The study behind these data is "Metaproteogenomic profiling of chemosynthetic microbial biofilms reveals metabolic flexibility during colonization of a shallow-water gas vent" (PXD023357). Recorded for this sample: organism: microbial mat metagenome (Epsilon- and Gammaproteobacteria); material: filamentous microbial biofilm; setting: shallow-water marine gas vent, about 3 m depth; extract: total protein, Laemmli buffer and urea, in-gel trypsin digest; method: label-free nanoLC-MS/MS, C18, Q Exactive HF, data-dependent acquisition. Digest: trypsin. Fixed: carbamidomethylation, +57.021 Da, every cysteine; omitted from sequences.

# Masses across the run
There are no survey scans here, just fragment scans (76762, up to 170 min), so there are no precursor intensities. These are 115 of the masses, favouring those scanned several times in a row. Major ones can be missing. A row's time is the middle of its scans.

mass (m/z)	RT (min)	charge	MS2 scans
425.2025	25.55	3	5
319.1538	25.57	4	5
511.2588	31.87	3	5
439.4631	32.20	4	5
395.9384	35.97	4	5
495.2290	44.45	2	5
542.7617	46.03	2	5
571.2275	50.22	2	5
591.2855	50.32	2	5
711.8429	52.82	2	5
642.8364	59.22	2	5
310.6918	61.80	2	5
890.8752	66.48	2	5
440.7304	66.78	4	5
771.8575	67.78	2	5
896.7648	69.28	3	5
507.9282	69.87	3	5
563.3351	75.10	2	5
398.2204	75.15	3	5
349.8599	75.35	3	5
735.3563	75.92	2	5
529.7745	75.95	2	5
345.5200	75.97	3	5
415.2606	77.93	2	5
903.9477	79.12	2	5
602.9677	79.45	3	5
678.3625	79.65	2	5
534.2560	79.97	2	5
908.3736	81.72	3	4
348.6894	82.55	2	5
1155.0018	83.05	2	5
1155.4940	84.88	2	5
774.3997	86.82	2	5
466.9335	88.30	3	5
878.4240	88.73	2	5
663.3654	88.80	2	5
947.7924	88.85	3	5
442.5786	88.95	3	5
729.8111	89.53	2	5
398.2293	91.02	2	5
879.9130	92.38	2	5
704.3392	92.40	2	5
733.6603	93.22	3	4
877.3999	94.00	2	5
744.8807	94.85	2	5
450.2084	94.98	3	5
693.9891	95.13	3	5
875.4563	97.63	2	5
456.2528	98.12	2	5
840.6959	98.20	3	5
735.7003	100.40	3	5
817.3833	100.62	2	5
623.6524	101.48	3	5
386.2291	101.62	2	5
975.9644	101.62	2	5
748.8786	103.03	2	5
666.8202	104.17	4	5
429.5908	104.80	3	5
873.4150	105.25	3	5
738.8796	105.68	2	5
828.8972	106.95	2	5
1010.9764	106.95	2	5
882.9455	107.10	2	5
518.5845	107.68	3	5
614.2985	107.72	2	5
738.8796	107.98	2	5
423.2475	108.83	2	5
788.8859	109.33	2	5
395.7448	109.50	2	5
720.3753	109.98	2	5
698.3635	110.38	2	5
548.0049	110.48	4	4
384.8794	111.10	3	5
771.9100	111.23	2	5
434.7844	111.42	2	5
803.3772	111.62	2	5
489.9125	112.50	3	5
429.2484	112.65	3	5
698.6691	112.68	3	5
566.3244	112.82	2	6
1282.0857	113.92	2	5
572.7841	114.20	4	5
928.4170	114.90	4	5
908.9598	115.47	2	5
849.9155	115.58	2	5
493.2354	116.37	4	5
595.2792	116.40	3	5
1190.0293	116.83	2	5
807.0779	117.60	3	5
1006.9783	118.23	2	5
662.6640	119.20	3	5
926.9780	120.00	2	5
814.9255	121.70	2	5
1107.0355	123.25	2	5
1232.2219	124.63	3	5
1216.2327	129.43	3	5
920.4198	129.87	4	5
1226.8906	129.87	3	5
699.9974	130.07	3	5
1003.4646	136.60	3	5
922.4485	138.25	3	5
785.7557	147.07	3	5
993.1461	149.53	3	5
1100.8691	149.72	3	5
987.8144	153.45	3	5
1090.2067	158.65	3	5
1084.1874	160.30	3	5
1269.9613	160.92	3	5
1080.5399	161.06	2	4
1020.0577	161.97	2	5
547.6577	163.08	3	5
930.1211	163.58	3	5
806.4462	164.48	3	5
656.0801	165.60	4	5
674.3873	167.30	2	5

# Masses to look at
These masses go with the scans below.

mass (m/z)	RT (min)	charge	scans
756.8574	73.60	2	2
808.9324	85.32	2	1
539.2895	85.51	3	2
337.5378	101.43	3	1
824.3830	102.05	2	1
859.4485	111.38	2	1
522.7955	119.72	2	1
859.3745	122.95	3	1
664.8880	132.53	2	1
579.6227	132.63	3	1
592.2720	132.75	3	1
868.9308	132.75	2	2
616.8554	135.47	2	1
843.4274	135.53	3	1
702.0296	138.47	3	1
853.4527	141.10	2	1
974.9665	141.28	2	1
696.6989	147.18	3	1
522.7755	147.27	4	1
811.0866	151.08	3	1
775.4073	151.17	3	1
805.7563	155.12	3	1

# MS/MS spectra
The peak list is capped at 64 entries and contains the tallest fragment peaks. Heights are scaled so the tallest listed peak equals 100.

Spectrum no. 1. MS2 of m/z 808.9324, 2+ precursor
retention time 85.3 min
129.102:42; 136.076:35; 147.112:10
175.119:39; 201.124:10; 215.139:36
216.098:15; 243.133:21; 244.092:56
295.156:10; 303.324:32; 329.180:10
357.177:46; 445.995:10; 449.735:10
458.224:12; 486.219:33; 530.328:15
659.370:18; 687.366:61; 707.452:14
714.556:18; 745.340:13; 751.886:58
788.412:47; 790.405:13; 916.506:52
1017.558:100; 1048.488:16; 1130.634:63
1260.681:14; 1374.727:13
Possible sequences:
* IENELTKEEILER with an M+1 precursor (very strong, 99%)
Identified fragments: y1 175.12, a2 215.14, internal EN-CO 216.10, b2 243.13, internal EN 244.09, a3 329.18, b3 357.18, a4 458.22, b4 486.22, y4 530.33, y5 659.37, y11^2 687.37, y12^2 751.89, y6 788.41, y7 916.51, y8 1017.56, y9 1130.63

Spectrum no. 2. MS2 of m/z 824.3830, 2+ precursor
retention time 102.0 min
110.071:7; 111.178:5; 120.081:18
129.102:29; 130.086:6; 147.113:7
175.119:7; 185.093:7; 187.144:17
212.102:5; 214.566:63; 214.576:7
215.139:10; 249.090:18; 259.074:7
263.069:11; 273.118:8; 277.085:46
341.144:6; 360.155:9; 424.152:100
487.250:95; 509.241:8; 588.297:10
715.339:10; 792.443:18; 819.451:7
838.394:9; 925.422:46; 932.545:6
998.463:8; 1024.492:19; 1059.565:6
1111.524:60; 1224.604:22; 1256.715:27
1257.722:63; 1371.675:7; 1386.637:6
Possible sequences:
* M(+15.99)EFISVSSYTPNEK (very strong, 99%)
Identified fragments: immonium F 120.08, y1-H2O 129.10, y1-NH3 130.09, y1 147.11, internal PN 212.10, a2 249.09, b2-H2O 259.07, b2 277.09, internal PNE 341.14, b3-CH4SO 360.16, b3 424.15, y4 487.25, y5 588.30, y7 838.39, y8 925.42, y9 1024.49, y10 1111.52, y11 1224.60, y12 1371.68

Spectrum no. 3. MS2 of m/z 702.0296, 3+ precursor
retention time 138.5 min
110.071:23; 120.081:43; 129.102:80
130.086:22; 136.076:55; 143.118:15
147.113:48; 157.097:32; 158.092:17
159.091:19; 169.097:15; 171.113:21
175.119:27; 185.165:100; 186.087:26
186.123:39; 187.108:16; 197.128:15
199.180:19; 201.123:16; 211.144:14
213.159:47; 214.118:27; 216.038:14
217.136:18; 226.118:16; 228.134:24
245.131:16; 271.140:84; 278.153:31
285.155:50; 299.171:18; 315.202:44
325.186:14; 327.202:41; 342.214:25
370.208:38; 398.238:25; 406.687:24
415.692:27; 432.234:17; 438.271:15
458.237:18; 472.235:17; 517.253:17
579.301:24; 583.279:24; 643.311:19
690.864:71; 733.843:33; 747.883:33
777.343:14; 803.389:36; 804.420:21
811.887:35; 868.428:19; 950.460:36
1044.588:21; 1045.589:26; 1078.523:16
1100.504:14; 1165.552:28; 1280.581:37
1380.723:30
Possible sequences:
* HEIHPDTIVNEILIDAM(+15.99)K (strong, 90%)
Identified fragments: immonium H 110.07, y1-H2O 129.10, y1-NH3 130.09, y1 147.11, b7-H2O^2 406.69, b7^2 415.69, b8^2 472.24, b4 517.25, b11^2 643.31, b13-NH3^2 747.88, b14-NH3^2 804.42

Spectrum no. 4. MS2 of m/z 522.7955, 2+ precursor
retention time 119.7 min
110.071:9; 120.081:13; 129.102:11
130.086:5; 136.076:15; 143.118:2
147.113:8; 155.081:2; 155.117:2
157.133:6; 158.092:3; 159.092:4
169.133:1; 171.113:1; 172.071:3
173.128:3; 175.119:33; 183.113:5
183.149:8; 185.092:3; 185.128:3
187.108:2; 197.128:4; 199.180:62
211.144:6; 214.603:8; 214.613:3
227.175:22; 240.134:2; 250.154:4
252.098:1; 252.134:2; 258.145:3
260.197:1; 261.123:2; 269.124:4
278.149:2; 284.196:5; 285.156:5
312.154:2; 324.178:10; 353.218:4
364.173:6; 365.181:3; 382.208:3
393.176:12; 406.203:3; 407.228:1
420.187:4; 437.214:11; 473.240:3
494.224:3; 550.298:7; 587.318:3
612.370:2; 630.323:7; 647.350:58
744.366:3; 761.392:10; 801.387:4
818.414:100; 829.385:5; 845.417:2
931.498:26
Possible sequences:
* ILGNPLFDR (very strong, 99%)
Identified fragments: immonium F 120.08, internal LG-CO 143.12, y1-NH3 158.09, internal LG 171.11, internal GN 172.07, y1 175.12, internal PL-CO 183.15, a2 199.18, internal PL 211.14, b2 227.18, internal GNP 269.12, b3 284.20, internal LGN 285.16, y5^2 324.18, internal LGNP 382.21, y3-NH3 420.19, y3 437.21, internal PLFD 473.24, y4 550.30, y5-NH3 630.32, y5 647.35, y6-NH3 744.37, y6 761.39, y7-NH3 801.39, y7 818.41, y8 931.50

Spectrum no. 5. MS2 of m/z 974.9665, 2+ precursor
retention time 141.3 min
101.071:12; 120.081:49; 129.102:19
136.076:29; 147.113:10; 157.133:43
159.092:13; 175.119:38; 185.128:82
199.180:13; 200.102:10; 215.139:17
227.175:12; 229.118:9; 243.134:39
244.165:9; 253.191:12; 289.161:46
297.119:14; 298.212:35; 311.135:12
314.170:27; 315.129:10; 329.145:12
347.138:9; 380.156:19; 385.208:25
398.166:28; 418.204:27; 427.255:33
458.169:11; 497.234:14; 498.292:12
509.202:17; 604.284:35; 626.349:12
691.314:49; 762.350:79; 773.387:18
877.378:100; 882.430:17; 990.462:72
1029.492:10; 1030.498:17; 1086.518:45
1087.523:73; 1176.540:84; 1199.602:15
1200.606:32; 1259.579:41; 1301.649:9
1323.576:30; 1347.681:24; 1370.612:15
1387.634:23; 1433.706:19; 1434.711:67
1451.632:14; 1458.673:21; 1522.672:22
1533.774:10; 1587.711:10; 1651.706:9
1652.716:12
Possible sequences:
* AIIEAQM(+15.99)WLDASWENR (very strong, 99%)
Identified fragments: immonium Q 101.07, a2 157.13, immonium W 159.09, y1 175.12, b2 185.13, internal II-CO 199.18, internal AQ 200.10, internal IE-CO 215.14, internal II 227.18, internal LD 229.12, internal IE 243.13, y2 289.16, b3 298.21, internal EAQ-H2O 311.14, internal IEA 314.17, internal EAQ 329.15, internal AQM(+15.99) 347.14, y3 418.20, b4 427.26, b5 498.29, y4 604.28, b6 626.35, y5 691.31, y6 762.35, b7 773.39, y7 877.38, y8 990.46, y9 1176.54, y10-CH4SO 1259.58, y10 1323.58, y11-CH4SO 1387.63, y11 1451.63, y12-CH4SO 1458.67, y12 1522.67, y13-CH4SO 1587.71, y13 1651.71, y13 isotope 1652.72

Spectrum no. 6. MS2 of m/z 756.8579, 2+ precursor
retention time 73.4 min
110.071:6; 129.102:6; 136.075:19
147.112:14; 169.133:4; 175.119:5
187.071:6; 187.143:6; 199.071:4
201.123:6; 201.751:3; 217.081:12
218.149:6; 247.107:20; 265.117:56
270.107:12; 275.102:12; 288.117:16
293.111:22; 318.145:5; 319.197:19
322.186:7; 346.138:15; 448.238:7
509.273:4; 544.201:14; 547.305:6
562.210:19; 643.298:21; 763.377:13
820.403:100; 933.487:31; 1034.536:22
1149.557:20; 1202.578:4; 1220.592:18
Possible sequences:
* EYADTLGTDVETAK (very strong, 99%)
Identified fragments: y1-H2O 129.10, immonium Y 136.08, y1 147.11, internal AD 187.07, internal DT-H2O 199.07, y2-NH3 201.12, internal DT 217.08, y2 218.15, a2 265.12, internal ADT-H2O 270.11, b2-H2O 275.10, internal ADT 288.12, b2 293.11, y3 319.20, b3-H2O 346.14, y4 448.24, y5 547.31, b5-H2O 562.21, y7 763.38, y8 820.40, y9 933.49, y10 1034.54, y11 1149.56, y12-H2O 1202.58, y12 1220.59

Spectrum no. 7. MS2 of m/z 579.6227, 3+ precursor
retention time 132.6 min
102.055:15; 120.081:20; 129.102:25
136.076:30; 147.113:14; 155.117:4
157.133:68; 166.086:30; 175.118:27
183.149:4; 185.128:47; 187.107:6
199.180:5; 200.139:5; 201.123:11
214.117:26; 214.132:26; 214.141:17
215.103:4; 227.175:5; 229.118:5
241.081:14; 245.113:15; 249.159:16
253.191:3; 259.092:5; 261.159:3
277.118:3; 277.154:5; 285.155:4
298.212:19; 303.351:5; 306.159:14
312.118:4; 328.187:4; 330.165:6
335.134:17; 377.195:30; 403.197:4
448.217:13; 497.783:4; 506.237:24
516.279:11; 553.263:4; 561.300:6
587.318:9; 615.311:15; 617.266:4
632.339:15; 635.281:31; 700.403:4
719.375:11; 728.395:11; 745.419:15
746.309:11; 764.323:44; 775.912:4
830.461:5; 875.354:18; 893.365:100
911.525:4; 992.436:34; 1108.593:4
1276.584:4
Possible sequences:
* ALLYGNIVEEEEAMR (very strong, 99%)
Identified fragments: immonium E 102.06, immonium Y 136.08, a2 157.13, y1 175.12, b2 185.13, internal LL-CO 199.18, internal VE-CO 201.12, internal LL 227.18, internal VE 229.12, internal EE-H2O 241.08, y4-NH3^2 245.11, internal LY-CO 249.16, internal EE 259.09, internal LY 277.15, internal GNI 285.16, b3 298.21, y2 306.16, internal YGN 335.13, y3 377.20, internal LYGN 448.22, y4 506.24, y9^2 553.26, b6-NH3 615.31, y5-H2O 617.27, b6 632.34, y5 635.28, b7-NH3 728.40, b7 745.42, y6-H2O 746.31, y6 764.32, y7-H2O 875.35, y7 893.37, y8 992.44, y11 1276.58

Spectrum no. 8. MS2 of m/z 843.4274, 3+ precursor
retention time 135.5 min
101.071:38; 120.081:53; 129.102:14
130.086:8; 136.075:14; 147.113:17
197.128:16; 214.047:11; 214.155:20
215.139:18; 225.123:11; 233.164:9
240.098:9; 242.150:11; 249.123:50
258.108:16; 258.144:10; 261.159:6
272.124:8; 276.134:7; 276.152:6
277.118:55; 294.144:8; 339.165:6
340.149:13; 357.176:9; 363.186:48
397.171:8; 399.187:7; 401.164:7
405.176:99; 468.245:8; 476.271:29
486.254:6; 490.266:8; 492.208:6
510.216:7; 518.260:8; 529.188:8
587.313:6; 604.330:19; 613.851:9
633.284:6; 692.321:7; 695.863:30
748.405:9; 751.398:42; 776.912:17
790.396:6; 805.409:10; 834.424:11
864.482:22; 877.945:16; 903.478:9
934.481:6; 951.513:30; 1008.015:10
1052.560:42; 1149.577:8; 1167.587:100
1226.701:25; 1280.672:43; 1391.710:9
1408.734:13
Possible sequences:
* EIDGVFLSN(+0.98)GPGDPLILKEEQEK (very strong, 99%)
Identified fragments: immonium Q 101.07, immonium F 120.08, y1-H2O 129.10, y1-NH3 130.09, y1 147.11, a2 215.14, b2-H2O 225.12, y2-H2O 258.14, internal DGV 272.12, y2 276.15, b3-H2O 340.15, b4-H2O 397.17, y10^2 613.85, y13^2 748.41, y14^2 776.91, y6 790.40, y15^2 834.42, y16^2 877.95, y7 903.48, y17^2 934.48, y18^2 1008.02, y10 1226.70

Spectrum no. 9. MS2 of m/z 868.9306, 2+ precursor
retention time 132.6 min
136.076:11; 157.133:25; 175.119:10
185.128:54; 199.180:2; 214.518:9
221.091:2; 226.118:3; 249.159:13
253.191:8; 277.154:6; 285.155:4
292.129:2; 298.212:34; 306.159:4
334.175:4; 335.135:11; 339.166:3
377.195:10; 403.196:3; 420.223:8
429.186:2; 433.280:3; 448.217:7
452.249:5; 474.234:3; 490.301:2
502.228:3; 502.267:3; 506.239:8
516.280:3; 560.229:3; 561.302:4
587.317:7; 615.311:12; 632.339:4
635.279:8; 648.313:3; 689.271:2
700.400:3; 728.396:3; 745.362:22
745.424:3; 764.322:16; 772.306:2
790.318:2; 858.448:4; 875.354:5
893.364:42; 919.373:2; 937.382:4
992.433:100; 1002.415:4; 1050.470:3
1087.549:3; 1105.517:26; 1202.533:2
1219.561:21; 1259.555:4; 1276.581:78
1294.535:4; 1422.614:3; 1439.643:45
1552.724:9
The same neutral mass as scan 7, at another charge and at about the same time. The peaks in common include that scan's y2, y3, y4, y5, y6, y7, y8 and y11.
Possible sequences:
* ALLYGNIVEEEEAMR (very strong, 99%)
Identified fragments: immonium Y 136.08, a2 157.13, y1 175.12, b2 185.13, internal YG 221.09, internal LY-CO 249.16, internal LY 277.15, internal GNI 285.16, b3 298.21, y2 306.16, internal LYG 334.18, internal YGN 335.14, y3 377.20, internal LYGN 448.22, y4 506.24, b6-NH3 615.31, b6 632.34, y5 635.28, b7-NH3 728.40, b7 745.42, y6 764.32, y7-H2O 875.35, y7 893.36, y8 992.43, y9 1105.52, y10-NH3 1202.53, y10 1219.56, y11-NH3 1259.56, y11 1276.58, y12-NH3 1422.61, y12 1439.64, y13 1552.72

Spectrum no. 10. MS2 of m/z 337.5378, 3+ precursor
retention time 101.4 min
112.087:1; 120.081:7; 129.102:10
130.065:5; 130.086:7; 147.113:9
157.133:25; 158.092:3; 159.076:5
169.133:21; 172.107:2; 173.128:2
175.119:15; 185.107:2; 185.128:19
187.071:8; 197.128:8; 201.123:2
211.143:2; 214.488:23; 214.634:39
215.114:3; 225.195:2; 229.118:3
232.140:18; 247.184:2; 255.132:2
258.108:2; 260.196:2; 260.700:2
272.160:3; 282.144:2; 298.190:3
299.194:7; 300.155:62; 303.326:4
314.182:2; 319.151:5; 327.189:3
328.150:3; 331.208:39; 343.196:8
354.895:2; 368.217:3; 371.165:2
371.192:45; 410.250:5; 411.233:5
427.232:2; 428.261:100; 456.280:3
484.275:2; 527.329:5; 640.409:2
Possible sequences:
* AIDALVPVGR (very strong, 99%)
Identified fragments: immonium R-NH3 112.09, a2 157.13, y1-NH3 158.09, internal DA-CO 159.08, internal VP-CO 169.13, y1 175.12, b2 185.13, internal DA 187.07, internal VP 197.13, internal ID-CO 201.12, y4^2 214.63, y2-NH3 215.11, internal ID 229.12, y2 232.14, a3 272.16, b3-H2O 282.14, b3 300.16, y3-NH3 314.18, y3 331.21, a4 343.20, b4 371.19, y4-H2O 410.25, y4-NH3 411.23, y4 428.26, a5 456.28, b5 484.28, y5 527.33, y6 640.41

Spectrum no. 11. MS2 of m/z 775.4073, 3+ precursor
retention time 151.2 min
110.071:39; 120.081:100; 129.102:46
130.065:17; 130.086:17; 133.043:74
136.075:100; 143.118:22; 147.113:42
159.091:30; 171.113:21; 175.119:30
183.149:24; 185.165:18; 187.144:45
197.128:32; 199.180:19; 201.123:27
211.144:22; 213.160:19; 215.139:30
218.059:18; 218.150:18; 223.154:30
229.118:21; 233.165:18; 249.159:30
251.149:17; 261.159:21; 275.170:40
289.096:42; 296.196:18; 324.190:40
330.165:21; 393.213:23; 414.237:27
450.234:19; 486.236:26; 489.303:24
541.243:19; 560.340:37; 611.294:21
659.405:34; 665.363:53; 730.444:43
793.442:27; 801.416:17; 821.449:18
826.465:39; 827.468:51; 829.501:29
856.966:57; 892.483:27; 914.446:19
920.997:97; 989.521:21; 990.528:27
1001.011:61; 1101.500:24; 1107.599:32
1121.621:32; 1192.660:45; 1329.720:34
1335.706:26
Possible sequences:
* (-17.03)-QIVCGAANVVHAEYVAVATIGAK (very strong, 99%)
Identified fragments: immonium H 110.07, y1-H2O 129.10, y1-NH3 130.09, immonium C(cam) 133.04, immonium Y 136.08, internal VA-CO 143.12, y1 147.11, internal VA 171.11, internal IV-CO 185.17, internal TI-CO 187.14, a2 197.13, y2-NH3 201.12, internal IV 213.16, internal TI 215.14, internal CG 218.06, y2 218.15, y3 275.17, internal CGA 289.10, a3 296.20, b3 324.19, y5 489.30, b5 541.24, y6 560.34, y7 659.41, y13^2 665.36, y8 730.44, y16^2 821.45, y9 829.50, y17^2 856.97, y18^2 892.48, y19^2 921.00, y20^2 1001.01, y11 1121.62, y12 1192.66, y13 1329.72

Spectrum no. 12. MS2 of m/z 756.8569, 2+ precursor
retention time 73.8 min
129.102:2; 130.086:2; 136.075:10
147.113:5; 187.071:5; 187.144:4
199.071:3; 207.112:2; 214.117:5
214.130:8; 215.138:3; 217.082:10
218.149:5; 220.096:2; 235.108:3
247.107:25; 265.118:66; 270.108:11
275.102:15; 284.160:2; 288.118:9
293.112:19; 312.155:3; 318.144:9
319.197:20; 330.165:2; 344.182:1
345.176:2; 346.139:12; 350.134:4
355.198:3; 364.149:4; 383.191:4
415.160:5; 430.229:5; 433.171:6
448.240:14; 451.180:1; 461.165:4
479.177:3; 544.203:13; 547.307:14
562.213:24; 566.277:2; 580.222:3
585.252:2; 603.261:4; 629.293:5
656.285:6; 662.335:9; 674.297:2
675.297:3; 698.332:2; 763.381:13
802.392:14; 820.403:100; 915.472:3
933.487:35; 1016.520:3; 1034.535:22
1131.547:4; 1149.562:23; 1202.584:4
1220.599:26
Same precursor as scan 6 and at about the same time. Shared peaks include that scan's y4, y5, y7, y8, y9, y10, y11 and y12.
Possible sequences:
* EYADTLGTDVETAK (very strong, 99%)
Identified fragments: y1-H2O 129.10, y1-NH3 130.09, immonium Y 136.08, y1 147.11, internal AD 187.07, internal TL-CO 187.14, internal DT-H2O 199.07, internal YA-CO 207.11, internal TL 215.14, internal DT 217.08, y2 218.15, internal YA 235.11, a2 265.12, internal ADT-H2O 270.11, b2-H2O 275.10, internal ADT 288.12, b2 293.11, internal DTL-H2O 312.16, y3 319.20, internal DTL 330.17, b3-H2O 346.14, internal YAD 350.13, b3 364.15, y4-H2O 430.23, y4 448.24, a4 451.18, b4-H2O 461.17, b4 479.18, y5 547.31, b5-H2O 562.21, y11-H2O^2 566.28, b5 580.22, y6 662.34, b6-H2O 675.30, y7 763.38, y8-H2O 802.39, y8 820.40, y9-H2O 915.47, y9 933.49, y10-H2O 1016.52, y10 1034.54, y11-H2O 1131.55, y11 1149.56, y12-H2O 1202.58, y12 1220.60

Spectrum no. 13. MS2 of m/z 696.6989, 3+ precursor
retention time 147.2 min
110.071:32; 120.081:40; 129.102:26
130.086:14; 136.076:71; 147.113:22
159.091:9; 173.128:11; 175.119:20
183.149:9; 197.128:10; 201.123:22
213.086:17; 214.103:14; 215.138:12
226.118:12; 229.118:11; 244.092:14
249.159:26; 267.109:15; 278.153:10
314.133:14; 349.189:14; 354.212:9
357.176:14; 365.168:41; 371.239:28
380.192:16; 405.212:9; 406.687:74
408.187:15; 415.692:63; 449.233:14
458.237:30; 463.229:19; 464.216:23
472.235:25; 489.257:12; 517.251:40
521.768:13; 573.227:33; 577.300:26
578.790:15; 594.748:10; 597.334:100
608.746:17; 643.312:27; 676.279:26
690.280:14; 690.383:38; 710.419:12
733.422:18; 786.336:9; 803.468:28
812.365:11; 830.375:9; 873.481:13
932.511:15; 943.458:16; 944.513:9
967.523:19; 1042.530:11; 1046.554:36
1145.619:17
Compared with scan 3, the neutral mass is about 15.99 Da lighter. Shared peaks include scan 3's b4, b7^2, b8^2, b11^2 and y1.
Possible sequences:
* HEIHPDTIVNEILIDAMK (very strong, 99%)
Identified fragments: immonium H 110.07, y1-H2O 129.10, y1-NH3 130.09, y1 147.11, internal TI-H2O 197.13, internal ID-CO 201.12, internal PD 213.09, internal TI 215.14, internal ID 229.12, internal NE 244.09, b2 267.11, y2 278.15, internal PDT 314.13, y3 349.19, internal NEI 357.18, b6^2 365.17, b3 380.19, b7-H2O^2 406.69, b7^2 415.69, b8-H2O^2 463.23, y4 464.22, b8^2 472.24, a4 489.26, b4 517.25, b9^2 521.77, y5 577.30, b10^2 578.79, b11^2 643.31, y6 690.38, y7 803.47, b7-H2O 812.37, b7 830.38, y8 932.51, b8 943.46, b9 1042.53, y9 1046.55, y10 1145.62

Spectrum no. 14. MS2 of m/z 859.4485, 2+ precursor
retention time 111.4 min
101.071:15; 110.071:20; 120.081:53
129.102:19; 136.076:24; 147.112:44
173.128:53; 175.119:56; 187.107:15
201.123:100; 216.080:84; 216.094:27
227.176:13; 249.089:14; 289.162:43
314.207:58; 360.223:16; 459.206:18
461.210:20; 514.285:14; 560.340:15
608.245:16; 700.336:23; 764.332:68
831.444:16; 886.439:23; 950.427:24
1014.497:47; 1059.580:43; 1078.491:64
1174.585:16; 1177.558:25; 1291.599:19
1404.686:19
Possible sequences:
* TVLLNVQSVGVM(+15.99)GDNR (very strong, 99%)
Identified fragments: immonium Q 101.07, a2 173.13, y1 175.12, internal SV 187.11, b2 201.12, internal LL 227.18, y2 289.16, b3 314.21, y4 461.21, y5 608.25, y7-CH4SO 700.34, y7 764.33, y9-CH4SO 886.44, y9 950.43, y10-CH4SO 1014.50, y10 1078.49, y11 1177.56, y12 1291.60, y13 1404.69

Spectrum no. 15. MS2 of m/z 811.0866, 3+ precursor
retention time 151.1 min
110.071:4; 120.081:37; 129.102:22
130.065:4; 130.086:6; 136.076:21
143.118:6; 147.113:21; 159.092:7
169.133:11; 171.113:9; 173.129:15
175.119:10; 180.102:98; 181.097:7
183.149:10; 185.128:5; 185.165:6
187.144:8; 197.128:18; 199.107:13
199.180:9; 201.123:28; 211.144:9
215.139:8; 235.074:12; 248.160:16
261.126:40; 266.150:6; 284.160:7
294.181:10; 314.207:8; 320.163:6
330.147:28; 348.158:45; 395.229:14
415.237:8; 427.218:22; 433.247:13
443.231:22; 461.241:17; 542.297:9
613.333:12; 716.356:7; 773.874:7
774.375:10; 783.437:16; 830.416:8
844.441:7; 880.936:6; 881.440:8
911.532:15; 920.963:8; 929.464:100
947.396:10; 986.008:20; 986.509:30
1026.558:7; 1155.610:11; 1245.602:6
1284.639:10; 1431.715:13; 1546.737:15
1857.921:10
Possible sequences: none found

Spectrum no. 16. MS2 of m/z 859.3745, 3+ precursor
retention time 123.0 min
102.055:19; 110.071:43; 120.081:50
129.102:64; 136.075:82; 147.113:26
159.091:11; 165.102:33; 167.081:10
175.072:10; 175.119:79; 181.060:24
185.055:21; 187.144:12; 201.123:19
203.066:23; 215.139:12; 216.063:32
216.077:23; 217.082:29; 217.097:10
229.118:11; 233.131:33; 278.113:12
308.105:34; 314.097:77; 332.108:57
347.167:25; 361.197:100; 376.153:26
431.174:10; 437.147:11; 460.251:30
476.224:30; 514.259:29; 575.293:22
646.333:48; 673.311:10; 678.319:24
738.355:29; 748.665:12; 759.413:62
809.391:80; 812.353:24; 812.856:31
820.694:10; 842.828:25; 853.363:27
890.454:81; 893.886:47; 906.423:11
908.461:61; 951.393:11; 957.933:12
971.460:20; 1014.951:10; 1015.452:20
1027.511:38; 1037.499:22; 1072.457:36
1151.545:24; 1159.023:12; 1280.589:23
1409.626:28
Possible sequences:
* DSEVDNKYYDCSAHMLWIGDR with an M+2 precursor (very strong, 99%)
Identified fragments: immonium E 102.06, immonium H 110.07, immonium Y 136.08, immonium W 159.09, a2 175.07, y1 175.12, b2-H2O 185.06, internal EV-CO 201.12, b2 203.07, internal SE 217.08, internal EV 229.12, b3-H2O 314.10, b3 332.11, y3 347.17, b4 431.17, y4 460.25, y8^2 514.26, y5 646.33, y11^2 673.31, y6 759.41, y13^2 812.35, y13^2 isotope 812.86, b14^2 842.83, y7 890.45, y14^2 893.89, y15^2 957.93, y16^2 1014.95, y16^2 isotope 1015.45, y8 1027.51

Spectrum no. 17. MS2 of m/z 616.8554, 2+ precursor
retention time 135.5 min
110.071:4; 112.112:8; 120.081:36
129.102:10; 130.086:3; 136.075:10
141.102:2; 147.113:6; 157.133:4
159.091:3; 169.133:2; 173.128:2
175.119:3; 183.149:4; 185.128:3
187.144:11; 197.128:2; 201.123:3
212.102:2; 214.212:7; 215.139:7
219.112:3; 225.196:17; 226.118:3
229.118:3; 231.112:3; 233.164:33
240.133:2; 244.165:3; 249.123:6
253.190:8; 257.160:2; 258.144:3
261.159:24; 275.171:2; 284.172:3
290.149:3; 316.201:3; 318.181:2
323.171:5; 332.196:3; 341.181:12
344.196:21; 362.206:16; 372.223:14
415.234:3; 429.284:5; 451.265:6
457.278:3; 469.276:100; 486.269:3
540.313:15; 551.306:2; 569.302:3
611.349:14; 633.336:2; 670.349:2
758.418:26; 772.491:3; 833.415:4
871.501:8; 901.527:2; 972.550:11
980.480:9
Possible sequences:
* LFTLFAAPPQK (very strong, 99%)
Identified fragments: immonium F 120.08, y1-H2O 129.10, y1-NH3 130.09, y1 147.11, internal TL-CO 187.14, internal TL-H2O 197.13, internal TL 215.14, internal FA 219.11, internal PQ 226.12, internal FT-H2O 231.11, a2 233.16, internal AAP 240.13, internal FT 249.12, y2-H2O 257.16, y2-NH3 258.14, b2 261.16, y2 275.17, internal FAA 290.15, internal PPQ 323.17, internal LFA 332.20, b3-H2O 344.20, b3 362.21, y3 372.22, y4-H2O 451.27, b4-H2O 457.28, y4 469.28, y5 540.31, y10-H2O^2 551.31, y6 611.35, y7 758.42, y8 871.50, y9 972.55

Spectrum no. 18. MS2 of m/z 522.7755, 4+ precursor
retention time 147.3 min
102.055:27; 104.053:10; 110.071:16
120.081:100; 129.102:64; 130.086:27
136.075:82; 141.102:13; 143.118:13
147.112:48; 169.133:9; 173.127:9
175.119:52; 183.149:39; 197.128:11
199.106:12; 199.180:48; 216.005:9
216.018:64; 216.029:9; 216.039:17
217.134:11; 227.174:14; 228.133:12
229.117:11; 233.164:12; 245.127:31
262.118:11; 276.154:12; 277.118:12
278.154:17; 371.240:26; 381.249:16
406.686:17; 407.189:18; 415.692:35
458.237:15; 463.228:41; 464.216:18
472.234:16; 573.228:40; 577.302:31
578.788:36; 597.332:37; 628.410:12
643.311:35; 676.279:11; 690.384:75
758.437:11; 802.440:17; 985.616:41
Same neutral mass as scan 13, in a different charge state and at about the same time. The peaks in common include scan 13's b8^2, b10^2, b11^2, y1, y2, y4, y5 and y6.
Possible sequences:
* HEIHPDTIVNEILIDAMK (very strong, 99%)
Identified fragments: immonium E 102.06, immonium M 104.05, immonium H 110.07, y1-H2O 129.10, y1-NH3 130.09, y1 147.11, y2 278.15, b7-H2O^2 406.69, b7^2 415.69, b8-H2O^2 463.23, y4 464.22, b8^2 472.23, y5 577.30, b10^2 578.79, b11^2 643.31, y6 690.38

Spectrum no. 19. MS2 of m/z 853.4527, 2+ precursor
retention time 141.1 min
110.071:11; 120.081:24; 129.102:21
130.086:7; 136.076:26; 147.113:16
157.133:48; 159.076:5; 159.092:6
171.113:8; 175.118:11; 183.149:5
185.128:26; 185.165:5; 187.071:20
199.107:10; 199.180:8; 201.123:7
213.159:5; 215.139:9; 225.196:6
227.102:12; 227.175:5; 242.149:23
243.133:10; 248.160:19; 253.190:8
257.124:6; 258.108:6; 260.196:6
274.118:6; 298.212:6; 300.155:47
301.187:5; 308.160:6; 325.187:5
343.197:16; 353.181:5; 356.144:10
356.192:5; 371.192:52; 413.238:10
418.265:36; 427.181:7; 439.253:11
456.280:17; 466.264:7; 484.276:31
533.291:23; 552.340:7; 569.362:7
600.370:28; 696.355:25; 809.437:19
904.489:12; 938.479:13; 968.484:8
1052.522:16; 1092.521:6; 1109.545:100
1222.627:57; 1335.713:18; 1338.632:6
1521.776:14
Possible sequences:
* AIGELLGNELYN(+0.98)GLTK (very strong, 99%)
Identified fragments: y1-H2O 129.10, y1-NH3 130.09, immonium Y 136.08, y1 147.11, a2 157.13, internal GE-CO 159.08, internal IG 171.11, b2 185.13, internal GE 187.07, internal LL-CO 199.18, internal LT 215.14, internal LL 227.18, b3 242.15, internal EL 243.13, y2 248.16, internal IGE 300.16, a4 343.20, b4-H2O 353.18, b4 371.19, internal IGEL 413.24, y4 418.27, a5 456.28, b5-H2O 466.26, b5 484.28, y5 533.29, y6 696.36, y7 809.44, y8 938.48, y9 1052.52, y10-NH3 1092.52, y10 1109.55, y11 1222.63, y12 1335.71, y14 1521.78

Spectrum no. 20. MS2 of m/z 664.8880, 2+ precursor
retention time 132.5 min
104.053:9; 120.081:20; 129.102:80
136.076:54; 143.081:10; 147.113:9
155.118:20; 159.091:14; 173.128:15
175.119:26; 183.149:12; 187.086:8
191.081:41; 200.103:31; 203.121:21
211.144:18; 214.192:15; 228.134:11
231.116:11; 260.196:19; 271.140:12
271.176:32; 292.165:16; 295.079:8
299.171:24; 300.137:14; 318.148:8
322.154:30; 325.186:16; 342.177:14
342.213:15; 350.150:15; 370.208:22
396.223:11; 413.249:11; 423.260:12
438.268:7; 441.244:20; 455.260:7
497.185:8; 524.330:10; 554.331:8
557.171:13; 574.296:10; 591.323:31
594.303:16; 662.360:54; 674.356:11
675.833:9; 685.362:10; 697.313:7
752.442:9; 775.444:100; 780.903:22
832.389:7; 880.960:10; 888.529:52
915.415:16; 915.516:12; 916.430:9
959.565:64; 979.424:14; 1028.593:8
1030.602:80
Possible sequences:
* AAGVAAIIAPTFAR (very strong, 99%)
Identified fragments: immonium F 120.08, b2 143.08, y1 175.12, b3 200.10, internal AGV 228.13, a4 271.18, b4 299.17, a5 342.21, b5 370.21, a6 413.25, b6 441.24, b7 554.33, y5-NH3 574.30, y5 591.32, y6 662.36, y7 775.44, y8 888.53, y9 959.57, y10 1030.60

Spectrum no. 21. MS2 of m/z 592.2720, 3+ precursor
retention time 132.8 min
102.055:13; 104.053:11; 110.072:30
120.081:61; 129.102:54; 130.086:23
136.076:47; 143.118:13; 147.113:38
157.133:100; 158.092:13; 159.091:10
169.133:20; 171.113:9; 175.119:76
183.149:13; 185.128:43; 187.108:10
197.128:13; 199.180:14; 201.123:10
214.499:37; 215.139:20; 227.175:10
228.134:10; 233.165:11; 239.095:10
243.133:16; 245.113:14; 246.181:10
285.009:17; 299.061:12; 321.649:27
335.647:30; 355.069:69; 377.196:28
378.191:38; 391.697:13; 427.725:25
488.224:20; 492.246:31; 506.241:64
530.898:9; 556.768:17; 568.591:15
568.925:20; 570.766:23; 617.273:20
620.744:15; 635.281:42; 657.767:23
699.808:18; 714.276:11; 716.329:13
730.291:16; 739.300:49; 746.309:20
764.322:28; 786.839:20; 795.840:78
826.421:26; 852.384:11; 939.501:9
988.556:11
Against scan 9, the neutral mass is about 37.95 Da heavier. The peaks in common include that scan's b2, y1, y3, y4, y5 and y6.
Possible sequences:
* ALLYGNIVEEEEAMR and a calcium ion in place of two protons (+37.947 Da), position not fixed by the fragments (strong, 90%)
Identified fragments: immonium E 102.06, immonium M 104.05, immonium Y 136.08, a2 157.13, y1-NH3 158.09, y1 175.12, b2 185.13, internal LL-CO 199.18, internal LL 227.18, internal NI 228.13, y3 377.20, y4-H2O 488.22, y4 506.24, y13^3 530.90, y14^3 568.59, y14^3 isotope 568.93, y5-H2O 617.27, y10-NH3^2 620.74, y5 635.28, y11^2 657.77, y12-H2O^2 730.29, y12^2 739.30, y6-H2O 746.31, y6 764.32, y13-H2O^2 786.84, y13^2 795.84, y14^2 852.38

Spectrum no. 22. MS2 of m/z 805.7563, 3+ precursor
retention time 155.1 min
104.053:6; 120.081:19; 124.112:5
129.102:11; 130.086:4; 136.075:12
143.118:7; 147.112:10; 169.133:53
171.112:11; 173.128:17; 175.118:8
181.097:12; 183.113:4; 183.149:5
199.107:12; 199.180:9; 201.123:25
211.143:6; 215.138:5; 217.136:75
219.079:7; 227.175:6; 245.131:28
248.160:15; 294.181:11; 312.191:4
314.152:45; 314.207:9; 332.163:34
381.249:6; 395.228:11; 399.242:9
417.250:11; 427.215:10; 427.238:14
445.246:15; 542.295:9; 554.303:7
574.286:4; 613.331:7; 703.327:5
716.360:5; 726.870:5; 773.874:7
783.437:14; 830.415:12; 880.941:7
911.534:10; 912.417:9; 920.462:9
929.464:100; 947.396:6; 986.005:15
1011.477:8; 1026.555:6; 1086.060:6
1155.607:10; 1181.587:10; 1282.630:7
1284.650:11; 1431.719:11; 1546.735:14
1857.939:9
Possible sequences: no peptide assigned

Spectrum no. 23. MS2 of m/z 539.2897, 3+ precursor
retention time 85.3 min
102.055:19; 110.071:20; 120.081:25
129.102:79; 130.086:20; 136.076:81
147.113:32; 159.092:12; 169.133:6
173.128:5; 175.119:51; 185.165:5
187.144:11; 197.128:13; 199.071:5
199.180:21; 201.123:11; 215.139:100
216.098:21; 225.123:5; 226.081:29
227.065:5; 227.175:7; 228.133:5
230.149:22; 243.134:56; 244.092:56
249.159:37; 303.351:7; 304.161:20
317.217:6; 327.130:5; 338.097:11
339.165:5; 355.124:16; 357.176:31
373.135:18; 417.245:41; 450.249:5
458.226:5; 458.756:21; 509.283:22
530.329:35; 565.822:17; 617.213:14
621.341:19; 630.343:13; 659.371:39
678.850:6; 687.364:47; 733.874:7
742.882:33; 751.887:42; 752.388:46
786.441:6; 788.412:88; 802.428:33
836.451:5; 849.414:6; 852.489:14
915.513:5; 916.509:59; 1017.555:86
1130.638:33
Possible sequences:
* IENELTKEEILER (very strong, 99%)
Identified fragments: immonium E 102.06, y1 175.12, internal IL-CO 199.18, a2 215.14, internal EN-CO 216.10, b2-H2O 225.12, internal EN-H2O 226.08, internal IL 227.18, internal TK 230.15, b2 243.13, internal EN 244.09, y2 304.16, b3-H2O 339.17, internal ENE-H2O 355.12, b3 357.18, internal ENE 373.14, y3 417.25, y7-NH3^2 450.25, internal NELT 458.23, y7^2 458.76, y8^2 509.28, y4 530.33, y9^2 565.82, y10-H2O^2 621.34, y10^2 630.34, y5 659.37, y11-NH3^2 678.85, y11^2 687.36, y12-H2O^2 742.88, y12^2 751.89, y12^2 isotope 752.39, y6 788.41, y7 916.51, y8 1017.56, y9 1130.64

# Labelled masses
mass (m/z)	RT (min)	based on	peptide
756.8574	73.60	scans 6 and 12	EYADTLGTDVETAK
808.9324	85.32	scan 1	IENELTKEEILER with an M+1 precursor
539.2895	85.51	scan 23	IENELTKEEILER
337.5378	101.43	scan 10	AIDALVPVGR
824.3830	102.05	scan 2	M(+15.99)EFISVSSYTPNEK
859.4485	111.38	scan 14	TVLLNVQSVGVM(+15.99)GDNR
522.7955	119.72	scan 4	ILGNPLFDR
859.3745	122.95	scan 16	DSEVDNKYYDCSAHMLWIGDR with an M+2 precursor
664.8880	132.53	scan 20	AAGVAAIIAPTFAR
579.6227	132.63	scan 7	ALLYGNIVEEEEAMR
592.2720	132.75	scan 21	ALLYGNIVEEEEAMR and a calcium ion in place of two protons (+37.947 Da), position not fixed by the fragments
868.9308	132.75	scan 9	ALLYGNIVEEEEAMR
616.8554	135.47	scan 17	LFTLFAAPPQK
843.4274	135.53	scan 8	EIDGVFLSN(+0.98)GPGDPLILKEEQEK
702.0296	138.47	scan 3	HEIHPDTIVNEILIDAM(+15.99)K
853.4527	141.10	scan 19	AIGELLGNELYN(+0.98)GLTK
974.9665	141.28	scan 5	AIIEAQM(+15.99)WLDASWENR
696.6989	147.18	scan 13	HEIHPDTIVNEILIDAMK
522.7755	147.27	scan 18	HEIHPDTIVNEILIDAMK
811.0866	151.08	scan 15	unassigned
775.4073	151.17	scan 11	(-17.03)-QIVCGAANVVHAEYVAVATIGAK
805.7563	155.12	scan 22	unassigned